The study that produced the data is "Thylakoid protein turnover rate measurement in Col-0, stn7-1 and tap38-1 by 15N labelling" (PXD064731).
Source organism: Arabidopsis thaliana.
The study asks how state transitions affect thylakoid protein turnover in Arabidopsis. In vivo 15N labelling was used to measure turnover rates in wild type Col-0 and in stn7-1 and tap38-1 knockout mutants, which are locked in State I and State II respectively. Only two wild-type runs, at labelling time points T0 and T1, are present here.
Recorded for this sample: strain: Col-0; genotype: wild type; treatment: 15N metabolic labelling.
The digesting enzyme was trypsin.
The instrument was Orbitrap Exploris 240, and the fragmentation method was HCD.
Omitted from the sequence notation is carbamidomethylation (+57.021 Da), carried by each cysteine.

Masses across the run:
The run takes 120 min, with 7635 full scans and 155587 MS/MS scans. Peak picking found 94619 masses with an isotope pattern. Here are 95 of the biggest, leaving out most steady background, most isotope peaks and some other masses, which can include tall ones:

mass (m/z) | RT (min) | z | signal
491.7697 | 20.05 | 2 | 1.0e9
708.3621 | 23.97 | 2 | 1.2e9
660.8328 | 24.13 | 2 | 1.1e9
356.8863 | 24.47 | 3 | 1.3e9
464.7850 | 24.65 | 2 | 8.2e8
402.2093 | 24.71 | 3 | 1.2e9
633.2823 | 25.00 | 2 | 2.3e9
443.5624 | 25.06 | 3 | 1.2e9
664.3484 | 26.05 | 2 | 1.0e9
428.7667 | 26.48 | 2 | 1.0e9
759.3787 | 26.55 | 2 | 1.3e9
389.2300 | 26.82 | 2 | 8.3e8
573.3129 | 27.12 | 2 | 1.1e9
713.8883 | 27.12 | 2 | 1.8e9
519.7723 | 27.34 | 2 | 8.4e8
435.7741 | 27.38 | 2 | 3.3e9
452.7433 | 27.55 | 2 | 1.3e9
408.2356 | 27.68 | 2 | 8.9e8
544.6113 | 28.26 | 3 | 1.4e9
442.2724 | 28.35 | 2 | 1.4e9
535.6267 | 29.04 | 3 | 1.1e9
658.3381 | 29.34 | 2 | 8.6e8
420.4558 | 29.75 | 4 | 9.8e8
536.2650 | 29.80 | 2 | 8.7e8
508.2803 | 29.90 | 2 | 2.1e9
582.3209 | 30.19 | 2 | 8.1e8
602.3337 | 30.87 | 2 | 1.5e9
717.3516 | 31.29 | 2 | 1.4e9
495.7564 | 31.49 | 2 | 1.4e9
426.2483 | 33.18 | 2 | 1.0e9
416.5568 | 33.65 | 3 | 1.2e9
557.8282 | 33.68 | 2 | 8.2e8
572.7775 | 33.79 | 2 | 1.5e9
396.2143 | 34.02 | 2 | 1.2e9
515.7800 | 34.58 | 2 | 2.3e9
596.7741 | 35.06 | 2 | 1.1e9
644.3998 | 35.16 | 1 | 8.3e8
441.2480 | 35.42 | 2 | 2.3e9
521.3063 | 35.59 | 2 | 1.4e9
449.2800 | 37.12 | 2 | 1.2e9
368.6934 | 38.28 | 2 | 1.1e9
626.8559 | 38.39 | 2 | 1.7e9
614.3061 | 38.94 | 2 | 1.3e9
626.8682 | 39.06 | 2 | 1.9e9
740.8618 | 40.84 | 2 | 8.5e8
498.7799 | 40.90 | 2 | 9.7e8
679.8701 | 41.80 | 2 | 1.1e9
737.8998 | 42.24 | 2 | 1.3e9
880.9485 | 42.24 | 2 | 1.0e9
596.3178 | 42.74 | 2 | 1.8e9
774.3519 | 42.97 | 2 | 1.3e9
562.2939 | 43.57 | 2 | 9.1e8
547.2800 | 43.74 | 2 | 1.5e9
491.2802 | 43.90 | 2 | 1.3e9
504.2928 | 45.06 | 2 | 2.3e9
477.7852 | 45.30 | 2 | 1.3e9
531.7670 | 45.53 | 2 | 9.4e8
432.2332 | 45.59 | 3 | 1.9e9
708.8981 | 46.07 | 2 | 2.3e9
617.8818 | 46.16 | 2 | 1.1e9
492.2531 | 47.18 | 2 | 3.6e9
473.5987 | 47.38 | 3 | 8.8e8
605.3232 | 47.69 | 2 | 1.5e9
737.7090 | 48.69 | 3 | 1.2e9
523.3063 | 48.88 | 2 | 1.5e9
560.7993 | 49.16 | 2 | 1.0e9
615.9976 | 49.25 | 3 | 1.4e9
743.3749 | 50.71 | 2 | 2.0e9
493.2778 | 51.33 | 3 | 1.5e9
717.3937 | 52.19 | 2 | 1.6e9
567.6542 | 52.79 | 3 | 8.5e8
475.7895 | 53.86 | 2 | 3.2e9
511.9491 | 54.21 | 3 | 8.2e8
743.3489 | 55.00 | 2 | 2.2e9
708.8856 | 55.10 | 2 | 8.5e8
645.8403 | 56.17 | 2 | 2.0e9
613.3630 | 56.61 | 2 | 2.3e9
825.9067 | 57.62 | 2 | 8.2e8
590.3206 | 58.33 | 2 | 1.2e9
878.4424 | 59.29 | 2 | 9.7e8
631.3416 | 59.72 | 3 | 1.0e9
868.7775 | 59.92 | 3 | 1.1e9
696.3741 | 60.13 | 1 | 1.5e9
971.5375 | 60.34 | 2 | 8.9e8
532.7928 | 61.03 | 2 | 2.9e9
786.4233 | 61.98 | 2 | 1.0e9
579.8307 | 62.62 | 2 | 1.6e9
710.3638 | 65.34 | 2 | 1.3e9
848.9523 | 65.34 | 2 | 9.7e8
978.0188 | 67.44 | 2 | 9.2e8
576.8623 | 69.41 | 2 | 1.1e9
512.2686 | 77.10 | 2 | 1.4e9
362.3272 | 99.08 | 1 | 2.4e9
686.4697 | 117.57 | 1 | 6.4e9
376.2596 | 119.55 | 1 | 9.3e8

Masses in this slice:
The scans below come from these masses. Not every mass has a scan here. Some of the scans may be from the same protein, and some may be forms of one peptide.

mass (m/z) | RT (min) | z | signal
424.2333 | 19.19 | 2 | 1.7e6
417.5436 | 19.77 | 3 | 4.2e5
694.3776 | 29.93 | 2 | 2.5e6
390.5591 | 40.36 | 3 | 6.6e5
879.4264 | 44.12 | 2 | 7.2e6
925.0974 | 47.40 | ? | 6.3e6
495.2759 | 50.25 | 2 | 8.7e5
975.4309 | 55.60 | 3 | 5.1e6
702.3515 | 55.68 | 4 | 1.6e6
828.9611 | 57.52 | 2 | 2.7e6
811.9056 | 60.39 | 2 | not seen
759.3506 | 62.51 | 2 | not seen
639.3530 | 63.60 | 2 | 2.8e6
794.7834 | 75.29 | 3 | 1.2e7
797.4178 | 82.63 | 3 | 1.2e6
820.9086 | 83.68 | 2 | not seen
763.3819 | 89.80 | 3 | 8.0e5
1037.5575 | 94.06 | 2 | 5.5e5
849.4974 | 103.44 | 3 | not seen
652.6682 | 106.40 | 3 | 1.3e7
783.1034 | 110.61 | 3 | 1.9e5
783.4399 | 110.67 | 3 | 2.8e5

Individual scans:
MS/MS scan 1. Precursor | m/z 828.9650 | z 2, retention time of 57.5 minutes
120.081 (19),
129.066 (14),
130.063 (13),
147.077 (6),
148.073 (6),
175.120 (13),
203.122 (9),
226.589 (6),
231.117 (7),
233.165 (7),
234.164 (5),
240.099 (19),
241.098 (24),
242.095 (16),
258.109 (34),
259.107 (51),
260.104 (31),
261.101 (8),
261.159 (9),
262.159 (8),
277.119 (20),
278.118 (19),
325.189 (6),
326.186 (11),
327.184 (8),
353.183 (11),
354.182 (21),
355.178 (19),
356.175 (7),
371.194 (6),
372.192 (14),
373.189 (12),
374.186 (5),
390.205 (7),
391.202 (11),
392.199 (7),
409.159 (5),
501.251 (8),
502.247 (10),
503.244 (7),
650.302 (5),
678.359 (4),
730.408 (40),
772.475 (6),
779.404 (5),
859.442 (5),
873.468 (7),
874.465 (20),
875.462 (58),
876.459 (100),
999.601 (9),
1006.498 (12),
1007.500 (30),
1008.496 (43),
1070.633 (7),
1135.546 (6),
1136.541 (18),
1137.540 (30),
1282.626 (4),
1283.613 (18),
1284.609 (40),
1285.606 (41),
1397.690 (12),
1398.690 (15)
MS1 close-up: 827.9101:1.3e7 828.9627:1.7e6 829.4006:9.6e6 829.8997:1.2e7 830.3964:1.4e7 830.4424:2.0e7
Matched peaks:
y1: 175.120
a2: 203.122
y9: 999.601
y10: 1070.633
b2: 231.117
y7: 772.475
Match: MVLNEANLTNAVLVR (very likely, 90%)
From: Thylakoid lumenal protein TL20.3, chloroplastic (TL20.3, Q8H1Q1)

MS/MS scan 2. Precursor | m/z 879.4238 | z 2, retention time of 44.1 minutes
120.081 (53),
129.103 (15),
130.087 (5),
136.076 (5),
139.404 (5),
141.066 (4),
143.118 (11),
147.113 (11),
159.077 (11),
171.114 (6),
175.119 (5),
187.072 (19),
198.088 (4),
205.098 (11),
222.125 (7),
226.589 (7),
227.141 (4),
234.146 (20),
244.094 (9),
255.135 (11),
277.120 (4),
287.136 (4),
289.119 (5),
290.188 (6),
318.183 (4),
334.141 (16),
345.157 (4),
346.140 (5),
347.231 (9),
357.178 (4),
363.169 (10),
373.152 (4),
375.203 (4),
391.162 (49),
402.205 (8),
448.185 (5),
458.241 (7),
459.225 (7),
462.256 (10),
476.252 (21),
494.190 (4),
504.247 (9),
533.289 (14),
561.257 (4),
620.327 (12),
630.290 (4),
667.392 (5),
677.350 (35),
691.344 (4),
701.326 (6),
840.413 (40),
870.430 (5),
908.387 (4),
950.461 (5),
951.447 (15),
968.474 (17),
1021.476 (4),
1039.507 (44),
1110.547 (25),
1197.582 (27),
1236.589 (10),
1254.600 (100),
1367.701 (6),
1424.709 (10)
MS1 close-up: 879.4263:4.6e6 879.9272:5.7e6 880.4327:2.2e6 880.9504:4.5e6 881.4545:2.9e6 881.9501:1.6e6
Matched peaks:
y13: 1254.600
Imm-F: 120.081
b4: 391.162
y10: 1039.507
y8: 840.413
y7: 677.350
y12: 1197.582
y11: 1110.547
a5: 476.252
y2: 234.146
b2: 187.072
y9: 968.474
b3: 334.141
y1-H2O: 129.103
y9-NH3: 951.447
y5: 533.289
y6: 620.327
y1: 147.113
int. FG: 205.098
int. GI-CO: 143.118
a2: 159.077
a4: 363.169
y4: 462.256
y13-H2O: 1236.589
y15: 1424.709
b5: 504.247
y3: 347.231
int. GI: 171.114
b8-H2O: 701.326
y1-NH3: 130.087
Imm-Y: 136.076
y9-H2O: 950.461
int. EF: 277.120
int. FGI: 318.183
b7-H2O: 630.290
b4-H2O: 373.152
int. FGIG: 375.203
int. GSAA: 287.136
Match: GEFGIGSAAQYGSADLSK (near certain, 99%)
From: Thylakoid lumenal protein TL20.3, chloroplastic (TL20.3, Q8H1Q1)

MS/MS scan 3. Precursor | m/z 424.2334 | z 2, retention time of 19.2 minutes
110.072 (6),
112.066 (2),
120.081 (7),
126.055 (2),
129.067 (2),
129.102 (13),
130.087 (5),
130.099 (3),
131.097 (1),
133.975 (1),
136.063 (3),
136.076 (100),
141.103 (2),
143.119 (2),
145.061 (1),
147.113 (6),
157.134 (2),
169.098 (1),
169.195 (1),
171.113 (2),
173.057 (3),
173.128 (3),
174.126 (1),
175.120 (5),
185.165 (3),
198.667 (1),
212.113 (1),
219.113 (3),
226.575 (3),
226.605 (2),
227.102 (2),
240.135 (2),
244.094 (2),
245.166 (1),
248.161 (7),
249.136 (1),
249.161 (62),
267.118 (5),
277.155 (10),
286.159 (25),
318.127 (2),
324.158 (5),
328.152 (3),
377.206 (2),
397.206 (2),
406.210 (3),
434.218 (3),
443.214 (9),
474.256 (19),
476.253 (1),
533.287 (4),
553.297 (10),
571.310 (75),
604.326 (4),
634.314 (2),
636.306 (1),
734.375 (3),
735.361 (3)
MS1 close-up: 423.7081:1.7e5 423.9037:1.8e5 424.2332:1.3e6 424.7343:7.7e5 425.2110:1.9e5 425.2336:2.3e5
Matched peaks:
Imm-Y: 136.076
y5: 571.310
a2: 249.161
y5++: 286.159
y4: 474.256
y1-H2O: 129.102
y5-H2O: 553.297
b2: 277.155
y2: 248.161
y1: 147.113
int. PPE: 324.158
y1-NH3: 130.087
y6: 734.375
int. PET: 328.152
y3: 377.206
int. PE: 227.102
Match: LYPPETK (very likely, 95%)
From: Dicarboxylate transporter 2.1, chloroplastic (DIT2-1, Q9FMF7)

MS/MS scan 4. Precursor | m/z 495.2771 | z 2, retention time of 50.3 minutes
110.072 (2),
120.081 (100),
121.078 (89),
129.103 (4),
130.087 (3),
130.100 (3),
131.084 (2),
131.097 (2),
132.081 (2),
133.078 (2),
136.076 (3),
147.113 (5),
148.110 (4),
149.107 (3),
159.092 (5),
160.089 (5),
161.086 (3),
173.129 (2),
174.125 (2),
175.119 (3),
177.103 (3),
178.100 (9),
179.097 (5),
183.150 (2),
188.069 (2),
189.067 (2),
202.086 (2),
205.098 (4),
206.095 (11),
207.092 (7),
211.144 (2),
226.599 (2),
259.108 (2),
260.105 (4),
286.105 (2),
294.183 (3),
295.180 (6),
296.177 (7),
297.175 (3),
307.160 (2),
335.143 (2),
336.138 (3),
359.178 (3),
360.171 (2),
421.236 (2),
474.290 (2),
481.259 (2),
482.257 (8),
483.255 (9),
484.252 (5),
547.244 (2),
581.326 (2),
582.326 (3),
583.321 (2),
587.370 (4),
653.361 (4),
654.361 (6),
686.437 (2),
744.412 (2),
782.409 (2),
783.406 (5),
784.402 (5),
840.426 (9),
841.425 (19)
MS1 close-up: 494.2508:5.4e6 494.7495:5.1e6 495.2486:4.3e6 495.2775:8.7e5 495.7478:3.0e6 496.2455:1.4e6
Matched peaks:
Imm-W: 159.092
y4: 587.370
y1: 175.119
y5: 686.437
y3: 474.290
b3-H2O: 286.105
Match: DSTVLLWR (very likely, 90%)
From: BEACH domain-containing protein C2 (BCHC2, F4IG73)

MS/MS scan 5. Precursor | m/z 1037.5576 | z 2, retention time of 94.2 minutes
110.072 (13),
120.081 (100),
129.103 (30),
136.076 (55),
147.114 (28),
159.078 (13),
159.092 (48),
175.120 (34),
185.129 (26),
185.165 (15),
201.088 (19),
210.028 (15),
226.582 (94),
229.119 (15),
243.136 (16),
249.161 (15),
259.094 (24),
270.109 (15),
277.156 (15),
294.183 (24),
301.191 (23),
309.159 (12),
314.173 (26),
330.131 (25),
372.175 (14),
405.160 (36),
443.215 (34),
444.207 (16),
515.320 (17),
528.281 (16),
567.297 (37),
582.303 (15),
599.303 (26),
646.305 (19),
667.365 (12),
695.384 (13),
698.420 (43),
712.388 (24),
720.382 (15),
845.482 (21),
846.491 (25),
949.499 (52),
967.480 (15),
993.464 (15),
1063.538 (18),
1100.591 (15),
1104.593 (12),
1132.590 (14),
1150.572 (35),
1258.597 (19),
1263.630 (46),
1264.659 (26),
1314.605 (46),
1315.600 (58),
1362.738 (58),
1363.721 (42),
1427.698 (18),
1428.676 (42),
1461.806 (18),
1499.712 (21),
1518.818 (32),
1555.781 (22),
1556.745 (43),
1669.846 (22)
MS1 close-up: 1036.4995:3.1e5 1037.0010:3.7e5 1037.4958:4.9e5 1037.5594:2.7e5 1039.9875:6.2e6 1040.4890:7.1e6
Matched peaks:
Imm-F: 120.081
y11: 1362.738
y7: 949.499
Imm-W: 159.092
y4: 567.297
y9: 1150.572
b4: 443.215
y13: 1518.818
y1-H2O: 129.103
y1: 147.114
b2: 185.129
b3: 314.173
int. AEE: 330.131
y2: 294.183
b7: 712.388
y12: 1461.806
y8: 1063.538
y2-NH3: 277.156
Match: LAEELGVVISNPWVSWFK (near certain, 99%)
From: Dicarboxylate transporter 2.1, chloroplastic (DIT2-1, Q9FMF7)

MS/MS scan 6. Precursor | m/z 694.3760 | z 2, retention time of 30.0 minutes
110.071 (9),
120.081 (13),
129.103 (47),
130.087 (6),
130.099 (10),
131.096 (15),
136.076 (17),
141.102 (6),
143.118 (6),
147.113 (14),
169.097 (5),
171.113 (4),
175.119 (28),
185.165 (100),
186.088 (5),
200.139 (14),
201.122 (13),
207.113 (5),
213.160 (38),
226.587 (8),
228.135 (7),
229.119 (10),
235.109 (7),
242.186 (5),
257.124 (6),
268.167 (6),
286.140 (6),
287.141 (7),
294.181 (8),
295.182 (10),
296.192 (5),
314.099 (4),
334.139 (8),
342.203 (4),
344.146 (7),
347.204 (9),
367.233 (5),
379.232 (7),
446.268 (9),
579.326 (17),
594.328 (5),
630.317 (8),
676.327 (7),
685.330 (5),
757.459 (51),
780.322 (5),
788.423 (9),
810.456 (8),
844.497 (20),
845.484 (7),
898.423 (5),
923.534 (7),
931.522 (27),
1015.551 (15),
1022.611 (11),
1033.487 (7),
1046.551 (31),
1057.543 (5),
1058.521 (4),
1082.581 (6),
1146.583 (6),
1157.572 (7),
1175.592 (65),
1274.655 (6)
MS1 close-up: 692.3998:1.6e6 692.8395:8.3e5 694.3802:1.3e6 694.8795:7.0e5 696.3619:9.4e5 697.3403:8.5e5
Matched peaks:
a2: 185.165
y11: 1175.592
y7: 757.459
b2: 213.160
y10: 1046.551
y1: 175.119
y9: 931.522
y8: 844.497
int. VT: 201.122
int. VE: 229.119
y4: 446.268
y3: 347.204
y11-H2O: 1157.572
int. VED: 344.146
y7++: 379.232
int. SPT: 286.140
y12: 1274.655
b3: 342.203
Match: IVEDSSPTLVTAR (near certain, 99%)
From: Plant UBX domain-containing protein 10 (PUX10, Q9M0N1)

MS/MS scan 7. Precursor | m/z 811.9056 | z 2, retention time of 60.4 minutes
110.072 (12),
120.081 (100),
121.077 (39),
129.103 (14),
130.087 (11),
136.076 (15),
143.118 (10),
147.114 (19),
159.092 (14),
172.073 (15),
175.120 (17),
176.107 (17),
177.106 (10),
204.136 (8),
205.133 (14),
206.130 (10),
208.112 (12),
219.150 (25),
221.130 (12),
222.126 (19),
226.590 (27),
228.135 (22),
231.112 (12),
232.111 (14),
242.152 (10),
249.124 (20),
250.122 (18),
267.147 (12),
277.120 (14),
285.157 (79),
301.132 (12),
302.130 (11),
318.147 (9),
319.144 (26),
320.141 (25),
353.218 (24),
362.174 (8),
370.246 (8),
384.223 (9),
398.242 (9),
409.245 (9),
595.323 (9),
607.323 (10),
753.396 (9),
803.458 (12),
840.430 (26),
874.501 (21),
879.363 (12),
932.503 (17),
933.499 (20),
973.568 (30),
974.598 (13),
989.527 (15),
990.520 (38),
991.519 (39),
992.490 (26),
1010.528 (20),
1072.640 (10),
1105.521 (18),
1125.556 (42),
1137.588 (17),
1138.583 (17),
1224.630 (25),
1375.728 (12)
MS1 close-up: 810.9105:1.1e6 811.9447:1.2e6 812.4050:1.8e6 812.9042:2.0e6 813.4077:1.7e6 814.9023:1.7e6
Matched peaks:
Imm-F: 120.081
a2: 249.124
y1: 147.114
y9: 1105.521
b2: 277.120
y1-H2O: 129.103
y7: 879.363
y1-NH3: 130.087
Match: EFLQLLEDEETEK (very likely, 90%)
From: Protein PLASTID MOVEMENT IMPAIRED 1 (PMI1, Q9C8E6)

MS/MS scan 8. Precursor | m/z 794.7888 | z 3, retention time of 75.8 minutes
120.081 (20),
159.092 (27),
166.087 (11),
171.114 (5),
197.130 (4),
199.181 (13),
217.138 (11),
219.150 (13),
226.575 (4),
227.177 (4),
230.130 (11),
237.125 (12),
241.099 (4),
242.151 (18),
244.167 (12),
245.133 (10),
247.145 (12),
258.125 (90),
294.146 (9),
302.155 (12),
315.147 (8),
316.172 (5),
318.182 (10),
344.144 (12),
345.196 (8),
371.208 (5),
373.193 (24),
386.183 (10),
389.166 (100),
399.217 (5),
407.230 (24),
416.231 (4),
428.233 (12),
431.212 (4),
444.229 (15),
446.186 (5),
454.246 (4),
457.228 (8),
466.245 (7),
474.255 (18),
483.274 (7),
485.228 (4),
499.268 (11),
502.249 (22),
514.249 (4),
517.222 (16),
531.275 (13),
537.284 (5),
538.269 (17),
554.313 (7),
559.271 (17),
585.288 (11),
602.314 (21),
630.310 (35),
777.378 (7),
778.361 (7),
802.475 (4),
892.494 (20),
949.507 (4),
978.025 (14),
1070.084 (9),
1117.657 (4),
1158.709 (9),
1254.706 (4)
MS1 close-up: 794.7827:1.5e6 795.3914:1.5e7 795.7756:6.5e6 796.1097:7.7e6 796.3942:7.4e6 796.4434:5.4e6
Matched peaks: no ion series assigned
Match: no confident match

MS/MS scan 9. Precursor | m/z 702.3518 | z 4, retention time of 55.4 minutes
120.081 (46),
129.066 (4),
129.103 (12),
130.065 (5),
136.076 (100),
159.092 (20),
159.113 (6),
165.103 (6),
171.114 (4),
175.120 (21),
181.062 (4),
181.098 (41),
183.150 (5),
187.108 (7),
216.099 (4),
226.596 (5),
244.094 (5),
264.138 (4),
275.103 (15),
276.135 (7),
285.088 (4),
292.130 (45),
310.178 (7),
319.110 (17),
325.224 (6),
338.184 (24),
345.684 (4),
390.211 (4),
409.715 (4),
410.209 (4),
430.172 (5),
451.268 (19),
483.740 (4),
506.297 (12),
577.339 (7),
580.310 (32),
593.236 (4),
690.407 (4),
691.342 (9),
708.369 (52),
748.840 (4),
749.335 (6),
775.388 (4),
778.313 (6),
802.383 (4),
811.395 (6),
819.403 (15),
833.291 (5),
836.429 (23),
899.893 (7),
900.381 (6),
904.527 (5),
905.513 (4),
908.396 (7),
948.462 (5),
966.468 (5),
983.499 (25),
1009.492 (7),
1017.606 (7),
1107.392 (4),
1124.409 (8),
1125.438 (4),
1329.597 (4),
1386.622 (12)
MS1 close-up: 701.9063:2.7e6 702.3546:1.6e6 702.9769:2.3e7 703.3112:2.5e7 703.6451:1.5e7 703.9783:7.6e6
Matched peaks:
Imm-Y: 136.076
Imm-F: 120.081
b6-H2O: 580.310
int. HSI: 338.184
y1: 175.120
y9: 1009.492
b2: 187.108
a2: 159.113
y14++: 811.395
y4: 390.211
int. SAG: 216.099
y14-H2O++: 802.383
y7: 775.388
y5++: 264.138
Match: VSVTNPYSHSIPICEISFTFHSAGR (very likely, 90%)
From: Probable desiccation-related protein LEA14 (LEA14, O03983)

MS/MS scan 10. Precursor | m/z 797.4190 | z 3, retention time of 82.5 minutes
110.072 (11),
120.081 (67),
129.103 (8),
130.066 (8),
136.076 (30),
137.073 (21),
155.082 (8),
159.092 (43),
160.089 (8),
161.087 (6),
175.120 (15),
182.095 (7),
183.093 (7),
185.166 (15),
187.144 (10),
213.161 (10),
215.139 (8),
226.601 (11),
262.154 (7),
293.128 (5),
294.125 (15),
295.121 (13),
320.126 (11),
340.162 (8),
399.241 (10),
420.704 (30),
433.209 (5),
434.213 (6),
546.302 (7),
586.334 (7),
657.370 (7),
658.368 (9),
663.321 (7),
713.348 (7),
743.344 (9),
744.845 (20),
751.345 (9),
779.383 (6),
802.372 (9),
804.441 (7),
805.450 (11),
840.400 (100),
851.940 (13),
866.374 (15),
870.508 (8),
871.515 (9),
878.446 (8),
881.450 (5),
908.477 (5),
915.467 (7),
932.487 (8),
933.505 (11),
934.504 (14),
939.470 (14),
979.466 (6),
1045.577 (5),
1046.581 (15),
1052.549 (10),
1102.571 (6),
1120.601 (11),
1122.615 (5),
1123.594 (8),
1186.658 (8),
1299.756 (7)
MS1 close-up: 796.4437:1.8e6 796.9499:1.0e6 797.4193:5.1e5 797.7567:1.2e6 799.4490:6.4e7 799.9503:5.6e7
Matched peaks:
y8: 840.400
Imm-F: 120.081
y8++: 420.704
y1: 175.120
y9: 939.470
b11: 1120.601
Imm-H: 110.072
y10: 1052.549
a2: 187.144
b7: 658.368
y7: 743.344
b2: 215.139
y11: 1123.594
y2: 262.154
b11-H2O: 1102.571
Match: LTGSVLSSFLDFALVPGSEAHSR (very likely, 90%)
From: 26S proteasome non-ATPase regulatory subunit 3 homolog A (RPN3A, Q9LNU4)

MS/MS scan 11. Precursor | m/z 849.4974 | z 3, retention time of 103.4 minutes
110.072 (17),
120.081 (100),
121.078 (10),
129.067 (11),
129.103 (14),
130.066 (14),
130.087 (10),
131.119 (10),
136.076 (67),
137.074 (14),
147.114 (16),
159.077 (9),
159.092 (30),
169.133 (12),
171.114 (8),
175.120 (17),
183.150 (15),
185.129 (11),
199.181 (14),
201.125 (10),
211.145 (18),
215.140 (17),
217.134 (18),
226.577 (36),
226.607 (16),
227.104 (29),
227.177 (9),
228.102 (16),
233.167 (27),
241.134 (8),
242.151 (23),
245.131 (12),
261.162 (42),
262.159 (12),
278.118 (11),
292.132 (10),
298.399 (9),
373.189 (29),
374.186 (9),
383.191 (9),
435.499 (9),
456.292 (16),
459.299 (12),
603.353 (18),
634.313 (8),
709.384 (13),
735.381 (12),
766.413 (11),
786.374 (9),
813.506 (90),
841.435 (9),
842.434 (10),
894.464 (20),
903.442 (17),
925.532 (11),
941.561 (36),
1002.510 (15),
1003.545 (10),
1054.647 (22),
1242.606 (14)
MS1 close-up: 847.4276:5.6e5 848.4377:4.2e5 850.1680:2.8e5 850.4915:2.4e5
Matched peaks:
Imm-F: 120.081
y7: 813.506
Imm-Y: 136.076
b2: 261.162
y8: 941.561
int. QPF: 373.189
a2: 233.167
int. QI: 242.151
y9: 1054.647
b7: 894.464
b5: 603.353
int. PL: 211.145
int. PF-CO: 217.134
y1: 175.120
int. IT: 215.140
y4: 456.292
int. PL-CO: 183.150
int. II-CO: 199.181
int. PF: 245.131
b6: 766.413
int. AI: 185.129
int. QY: 292.132
int. II: 227.177
Match: FIITQYQPFQILIQPLFPAIR (very likely, 90%)
From: Protein TIC 20-v, chloroplastic (TIC20-V, Q9FM67)

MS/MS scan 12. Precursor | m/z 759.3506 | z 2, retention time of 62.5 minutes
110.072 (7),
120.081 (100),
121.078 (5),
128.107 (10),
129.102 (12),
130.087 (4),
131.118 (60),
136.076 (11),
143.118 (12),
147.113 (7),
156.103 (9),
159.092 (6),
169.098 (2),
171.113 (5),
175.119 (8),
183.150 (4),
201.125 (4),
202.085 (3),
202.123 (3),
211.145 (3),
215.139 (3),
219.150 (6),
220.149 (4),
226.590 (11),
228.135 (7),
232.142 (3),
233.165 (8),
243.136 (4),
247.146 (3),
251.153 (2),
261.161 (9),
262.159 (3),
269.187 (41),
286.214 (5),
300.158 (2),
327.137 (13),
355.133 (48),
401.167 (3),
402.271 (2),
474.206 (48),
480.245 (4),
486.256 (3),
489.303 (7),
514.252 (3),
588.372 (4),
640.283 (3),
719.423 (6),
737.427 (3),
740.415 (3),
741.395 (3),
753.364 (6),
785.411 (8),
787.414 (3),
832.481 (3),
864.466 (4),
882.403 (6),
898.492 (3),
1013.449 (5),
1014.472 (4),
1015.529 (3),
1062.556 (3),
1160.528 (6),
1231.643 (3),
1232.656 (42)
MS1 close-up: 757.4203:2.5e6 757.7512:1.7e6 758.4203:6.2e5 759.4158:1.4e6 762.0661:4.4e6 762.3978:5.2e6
Matched peaks:
Imm-F: 120.081
y1-H2O: 129.102
b3: 228.135
y1: 147.113
y7: 882.403
y9: 1160.528
y6: 753.364
y8: 1013.449
y1-NH3: 130.087
y4: 480.245
y5: 640.283
int. GIE: 300.158
Match: GGIEFMELCGFEK selected as M+1 (very likely, 95%)
From: ubiquitinyl hydrolase 1 (AT9943_LOCUS350, A0A7G2DRW9)

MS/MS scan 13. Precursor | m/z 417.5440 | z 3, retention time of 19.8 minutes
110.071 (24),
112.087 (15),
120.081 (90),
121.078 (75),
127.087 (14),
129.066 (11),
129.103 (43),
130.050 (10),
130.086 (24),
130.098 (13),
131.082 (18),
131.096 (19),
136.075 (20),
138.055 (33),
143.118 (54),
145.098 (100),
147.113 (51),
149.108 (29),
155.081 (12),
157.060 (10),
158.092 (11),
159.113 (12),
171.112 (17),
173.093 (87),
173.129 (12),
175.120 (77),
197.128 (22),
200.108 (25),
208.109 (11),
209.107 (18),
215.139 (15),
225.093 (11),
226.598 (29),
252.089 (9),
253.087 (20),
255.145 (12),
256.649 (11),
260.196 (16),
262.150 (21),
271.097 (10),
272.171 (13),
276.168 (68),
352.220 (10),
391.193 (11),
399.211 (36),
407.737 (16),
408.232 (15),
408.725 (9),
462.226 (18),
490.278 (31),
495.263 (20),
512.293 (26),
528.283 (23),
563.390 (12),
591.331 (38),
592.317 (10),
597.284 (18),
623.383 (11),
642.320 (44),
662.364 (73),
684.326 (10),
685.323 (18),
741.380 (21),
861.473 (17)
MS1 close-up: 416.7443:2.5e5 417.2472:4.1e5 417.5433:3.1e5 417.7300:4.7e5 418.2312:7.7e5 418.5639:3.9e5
Matched peaks:
Imm-F: 120.081
y1: 175.120
y2: 276.168
b4-H2O: 495.263
y4: 462.226
Imm-R-NH3: 112.087
a2: 215.139
y3: 391.193
y1-NH3: 158.092
Match: ELNRFEADTR (likely, 70%)
From: Thylakoid lumenal protein TL20.3, chloroplastic (TL20.3, Q8H1Q1), if the peptide is right

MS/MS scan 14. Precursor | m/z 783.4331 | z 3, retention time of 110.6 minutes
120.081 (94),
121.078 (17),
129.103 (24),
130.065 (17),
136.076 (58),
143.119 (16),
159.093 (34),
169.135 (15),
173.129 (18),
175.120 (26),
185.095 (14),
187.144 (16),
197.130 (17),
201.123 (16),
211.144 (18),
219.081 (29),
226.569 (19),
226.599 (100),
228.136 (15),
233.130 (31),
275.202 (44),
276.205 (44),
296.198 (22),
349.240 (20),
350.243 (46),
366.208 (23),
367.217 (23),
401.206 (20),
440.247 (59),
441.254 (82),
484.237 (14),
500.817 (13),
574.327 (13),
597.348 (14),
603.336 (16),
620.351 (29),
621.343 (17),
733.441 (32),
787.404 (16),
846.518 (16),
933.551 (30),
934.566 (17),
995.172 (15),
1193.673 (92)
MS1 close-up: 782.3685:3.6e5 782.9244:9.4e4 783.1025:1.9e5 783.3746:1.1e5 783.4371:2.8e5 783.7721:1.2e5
Matched peaks:
Imm-F: 120.081
y10: 1193.673
Imm-Y: 136.076
y6: 733.441
y8: 933.551
y5: 620.351
a2: 219.081
y1: 175.120
y6++: 367.217
int. PVV: 296.198
int. TALD: 401.206
y5-NH3: 603.336
y7: 846.518
y10++: 597.348
int. PYSIL: 574.327
Match: DMTALDIPVVVPYSILFNLAR selected as M+1 (very likely, 85%)
From: Probable desiccation-related protein LEA14 (LEA14, O03983)

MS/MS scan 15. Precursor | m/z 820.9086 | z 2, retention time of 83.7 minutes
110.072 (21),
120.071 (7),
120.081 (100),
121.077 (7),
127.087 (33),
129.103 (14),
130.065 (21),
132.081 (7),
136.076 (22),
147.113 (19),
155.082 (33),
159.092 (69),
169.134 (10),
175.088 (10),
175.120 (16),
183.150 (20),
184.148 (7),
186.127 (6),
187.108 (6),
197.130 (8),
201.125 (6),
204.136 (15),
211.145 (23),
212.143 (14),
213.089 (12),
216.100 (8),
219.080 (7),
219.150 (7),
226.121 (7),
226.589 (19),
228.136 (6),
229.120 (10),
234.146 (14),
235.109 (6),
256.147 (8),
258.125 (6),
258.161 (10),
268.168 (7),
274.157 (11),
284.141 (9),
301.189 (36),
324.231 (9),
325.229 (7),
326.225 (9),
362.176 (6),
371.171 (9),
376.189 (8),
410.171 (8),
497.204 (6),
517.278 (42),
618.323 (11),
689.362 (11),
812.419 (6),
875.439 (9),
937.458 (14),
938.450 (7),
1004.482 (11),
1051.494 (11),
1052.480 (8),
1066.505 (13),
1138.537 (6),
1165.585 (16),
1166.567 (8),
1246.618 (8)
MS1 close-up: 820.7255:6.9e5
Matched peaks:
Imm-F: 120.081
y1: 175.120
y10: 1165.585
y8: 937.458
y9: 1066.505
b2: 229.120
b3: 376.189
a2: 201.125
int. DFV: 362.176
Match: IDFVVEGFMDALQR selected as M+1 (likely, 80%)
From: Plant UBX domain-containing protein 10 (PUX10, Q9M0N1), if the peptide is right

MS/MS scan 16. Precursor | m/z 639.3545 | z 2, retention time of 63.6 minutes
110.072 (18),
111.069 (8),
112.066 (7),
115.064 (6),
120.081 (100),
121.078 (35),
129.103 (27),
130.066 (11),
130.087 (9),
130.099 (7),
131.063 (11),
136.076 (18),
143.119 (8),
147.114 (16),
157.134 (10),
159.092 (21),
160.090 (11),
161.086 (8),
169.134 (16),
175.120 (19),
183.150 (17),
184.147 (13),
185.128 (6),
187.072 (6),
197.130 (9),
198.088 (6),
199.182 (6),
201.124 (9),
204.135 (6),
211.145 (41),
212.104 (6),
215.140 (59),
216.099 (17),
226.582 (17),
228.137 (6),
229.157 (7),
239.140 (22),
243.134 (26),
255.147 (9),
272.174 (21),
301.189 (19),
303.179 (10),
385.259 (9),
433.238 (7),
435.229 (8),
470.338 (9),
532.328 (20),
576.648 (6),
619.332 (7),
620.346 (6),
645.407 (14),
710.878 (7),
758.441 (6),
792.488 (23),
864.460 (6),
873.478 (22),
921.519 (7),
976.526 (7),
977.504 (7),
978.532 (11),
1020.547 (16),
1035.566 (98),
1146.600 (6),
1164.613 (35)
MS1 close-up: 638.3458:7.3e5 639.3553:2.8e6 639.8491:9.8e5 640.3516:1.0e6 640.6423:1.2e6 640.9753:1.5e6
Matched peaks:
Imm-F: 120.081
y9: 1035.566
a2: 215.140
int. LP: 211.145
y10: 1164.613
b2: 243.134
y6: 792.488
y2: 272.174
y4: 532.328
y1: 175.120
int. LP-CO: 183.150
y5: 645.407
y8: 978.532
y3: 385.259
y2-NH3: 255.147
y7: 921.519
y10-H2O: 1146.600
int. EG: 187.072
Match: IEGGEFLFLPR (near certain, 99%)
From: ubiquitinyl hydrolase 1 (AT9943_LOCUS350, A0A7G2DRW9)

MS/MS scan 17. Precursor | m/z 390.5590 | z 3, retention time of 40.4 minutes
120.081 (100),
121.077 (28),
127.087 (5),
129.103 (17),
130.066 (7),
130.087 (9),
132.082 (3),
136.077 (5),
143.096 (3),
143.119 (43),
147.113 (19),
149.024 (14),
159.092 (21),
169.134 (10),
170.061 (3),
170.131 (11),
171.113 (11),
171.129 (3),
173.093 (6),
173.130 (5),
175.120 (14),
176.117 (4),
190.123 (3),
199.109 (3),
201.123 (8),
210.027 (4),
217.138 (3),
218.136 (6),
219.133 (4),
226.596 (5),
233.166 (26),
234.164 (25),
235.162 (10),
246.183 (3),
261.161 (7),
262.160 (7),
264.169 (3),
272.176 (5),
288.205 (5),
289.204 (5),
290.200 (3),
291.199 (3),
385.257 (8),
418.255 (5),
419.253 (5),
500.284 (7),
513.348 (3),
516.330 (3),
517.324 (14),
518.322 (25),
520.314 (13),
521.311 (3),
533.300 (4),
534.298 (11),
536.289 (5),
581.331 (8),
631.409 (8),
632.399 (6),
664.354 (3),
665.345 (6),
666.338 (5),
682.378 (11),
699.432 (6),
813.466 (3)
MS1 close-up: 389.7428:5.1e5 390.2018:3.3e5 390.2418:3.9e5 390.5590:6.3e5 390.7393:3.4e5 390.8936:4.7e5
Matched peaks:
a2: 143.119
Imm-W: 159.092
y1: 175.120
b2: 171.113
y3: 385.257
y7++: 500.284
y5: 699.432
y2: 288.205
y4: 513.348
y6: 813.466
Match: GIWNWKPIR (near certain, 99%)
From: Protein PLASTID MOVEMENT IMPAIRED 1 (PMI1, Q9C8E6)

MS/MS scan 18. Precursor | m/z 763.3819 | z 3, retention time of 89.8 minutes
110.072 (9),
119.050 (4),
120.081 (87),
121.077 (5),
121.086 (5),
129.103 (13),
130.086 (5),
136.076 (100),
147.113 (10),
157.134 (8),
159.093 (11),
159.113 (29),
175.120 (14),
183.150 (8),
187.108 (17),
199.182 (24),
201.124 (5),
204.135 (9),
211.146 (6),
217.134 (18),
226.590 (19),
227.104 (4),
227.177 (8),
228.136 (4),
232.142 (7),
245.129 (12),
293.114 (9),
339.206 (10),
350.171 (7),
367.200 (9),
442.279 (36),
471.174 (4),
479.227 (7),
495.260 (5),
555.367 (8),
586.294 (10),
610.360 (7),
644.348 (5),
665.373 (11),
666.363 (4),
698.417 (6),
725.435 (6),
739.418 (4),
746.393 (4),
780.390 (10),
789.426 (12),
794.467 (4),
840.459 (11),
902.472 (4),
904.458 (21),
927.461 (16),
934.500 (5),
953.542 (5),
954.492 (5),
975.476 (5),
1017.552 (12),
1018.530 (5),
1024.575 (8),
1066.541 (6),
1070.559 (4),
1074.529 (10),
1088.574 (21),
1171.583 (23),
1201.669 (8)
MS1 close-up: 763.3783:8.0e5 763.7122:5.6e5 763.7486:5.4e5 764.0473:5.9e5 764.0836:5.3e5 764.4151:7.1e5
Matched peaks:
Imm-Y: 136.076
Imm-F: 120.081
a2: 199.182
y10: 1171.583
int. PF-CO: 217.134
y2-NH3: 187.108
y8: 927.461
y1-H2O: 129.103
int. PF: 245.129
y6: 665.373
y10++: 586.294
y9: 1074.529
y7: 780.390
y1: 147.113
y2: 204.135
y3: 367.200
b2: 227.177
y3-NH3: 350.171
b8: 954.492
y1-NH3: 130.086
int. IS: 201.124
Imm-F M+1: 121.086
y4: 495.260
b6: 644.348
int. CYF: 471.174
Match: IISAVCYFYPFFDGIQYGK (near certain, 99%)
From: Protein TIC 20-v, chloroplastic (TIC20-V, Q9FM67)
Looks chimeric with: SVYEPLQTGLIAIDSM[Oxidation]IPIGR/3 at m/z 763.75, with y1 175.120, y2 232.142, y4 442.279, y5 555.367, y8 904.458, y9 1017.552, b10 1088.574, y11 1201.669

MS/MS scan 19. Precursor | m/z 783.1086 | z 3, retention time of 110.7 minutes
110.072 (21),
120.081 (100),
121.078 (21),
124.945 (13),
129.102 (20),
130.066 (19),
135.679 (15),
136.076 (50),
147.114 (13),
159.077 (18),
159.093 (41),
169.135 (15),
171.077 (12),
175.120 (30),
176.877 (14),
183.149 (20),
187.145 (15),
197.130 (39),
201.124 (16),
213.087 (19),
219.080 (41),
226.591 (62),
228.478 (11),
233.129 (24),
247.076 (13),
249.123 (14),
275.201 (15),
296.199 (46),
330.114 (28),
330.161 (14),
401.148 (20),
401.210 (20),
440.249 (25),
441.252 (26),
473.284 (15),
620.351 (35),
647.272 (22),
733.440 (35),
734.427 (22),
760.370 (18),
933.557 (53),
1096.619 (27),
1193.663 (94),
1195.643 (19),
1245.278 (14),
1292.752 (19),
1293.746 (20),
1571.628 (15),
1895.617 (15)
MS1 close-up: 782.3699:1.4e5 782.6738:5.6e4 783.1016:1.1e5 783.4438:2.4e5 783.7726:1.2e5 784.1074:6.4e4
Matched peaks:
Imm-F: 120.081
y10: 1193.663
y8: 933.557
Imm-Y: 136.076
int. PVV: 296.199
a2: 219.080
int. PV: 197.130
y6: 733.440
y5: 620.351
y1: 175.120
b3-H2O: 330.114
y9: 1096.619
b6: 647.272
b4-H2O: 401.148
y11 M+1: 1293.746
y11: 1292.752
int. SI: 201.124
int. PV-CO: 169.135
y4: 473.284
b2: 247.076
Match: DMTALDIPVVVPYSILFNLAR (very likely, 90%)
From: Probable desiccation-related protein LEA14 (LEA14, O03983)

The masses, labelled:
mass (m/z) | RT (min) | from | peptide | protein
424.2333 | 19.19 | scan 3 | LYPPETK | DIT2-1
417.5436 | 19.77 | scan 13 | ELNRFEADTR (uncertain) | TL20.3, if the peptide is right
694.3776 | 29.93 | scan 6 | IVEDSSPTLVTAR | PUX10
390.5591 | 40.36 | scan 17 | GIWNWKPIR | PMI1
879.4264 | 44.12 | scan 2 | GEFGIGSAAQYGSADLSK | TL20.3
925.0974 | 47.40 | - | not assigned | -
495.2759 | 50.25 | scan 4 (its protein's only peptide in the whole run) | DSTVLLWR | BCHC2 (rests on one peptide)
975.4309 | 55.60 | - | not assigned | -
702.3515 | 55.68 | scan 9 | VSVTNPYSHSIPICEISFTFHSAGR | LEA14
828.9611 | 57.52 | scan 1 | MVLNEANLTNAVLVR | TL20.3
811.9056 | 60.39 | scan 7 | EFLQLLEDEETEK | PMI1
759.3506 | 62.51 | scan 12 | GGIEFMELCGFEK selected as M+1 | ubiquitinyl hydrolase 1 (A0A7G2DRW9)
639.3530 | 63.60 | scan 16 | IEGGEFLFLPR | ubiquitinyl hydrolase 1 (A0A7G2DRW9)
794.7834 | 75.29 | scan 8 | not assigned | -
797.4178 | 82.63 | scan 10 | LTGSVLSSFLDFALVPGSEAHSR | RPN3A
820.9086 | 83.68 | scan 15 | IDFVVEGFMDALQR selected as M+1 (uncertain) | PUX10, if the peptide is right
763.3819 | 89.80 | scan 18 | IISAVCYFYPFFDGIQYGK | TIC20-V
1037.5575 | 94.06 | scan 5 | LAEELGVVISNPWVSWFK | DIT2-1
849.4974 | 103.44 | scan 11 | FIITQYQPFQILIQPLFPAIR | TIC20-V
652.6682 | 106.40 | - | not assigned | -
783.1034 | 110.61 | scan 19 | DMTALDIPVVVPYSILFNLAR | LEA14
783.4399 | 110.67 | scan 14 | DMTALDIPVVVPYSILFNLAR selected as M+1 | LEA14

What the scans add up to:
- Scans 1 and 2: 2 peptides of Thylakoid lumenal protein TL20.3, chloroplastic (TL20.3, Q8H1Q1). These scans cover residues 101-118 and 174-188 of its 280 residues. Scan 13 may belong here too.
- Scans 3 and 5: 2 peptides of Dicarboxylate transporter 2.1, chloroplastic (DIT2-1, Q9FMF7). These scans cover residues 293-310 and 330-336 of its 563 residues.
- Scans 7 and 17: 2 peptides of Protein PLASTID MOVEMENT IMPAIRED 1 (PMI1, Q9C8E6). These scans cover residues 121-129 and 477-489 of its 843 residues.
- Scans 9, 14 and 19: 2 peptides of Probable desiccation-related protein LEA14 (LEA14, O03983). These scans cover residues 45-69 and 86-106 of its 151 residues.
- Scans 11 and 18: 2 peptides of Protein TIC 20-v, chloroplastic (TIC20-V, Q9FM67). These scans cover residues 63-102 of its 209 residues.
- Scans 12 and 16: 2 peptides of ubiquitinyl hydrolase 1 (AT9943_LOCUS350, A0A7G2DRW9). These scans cover residues 1370-1393 of its 1420 residues.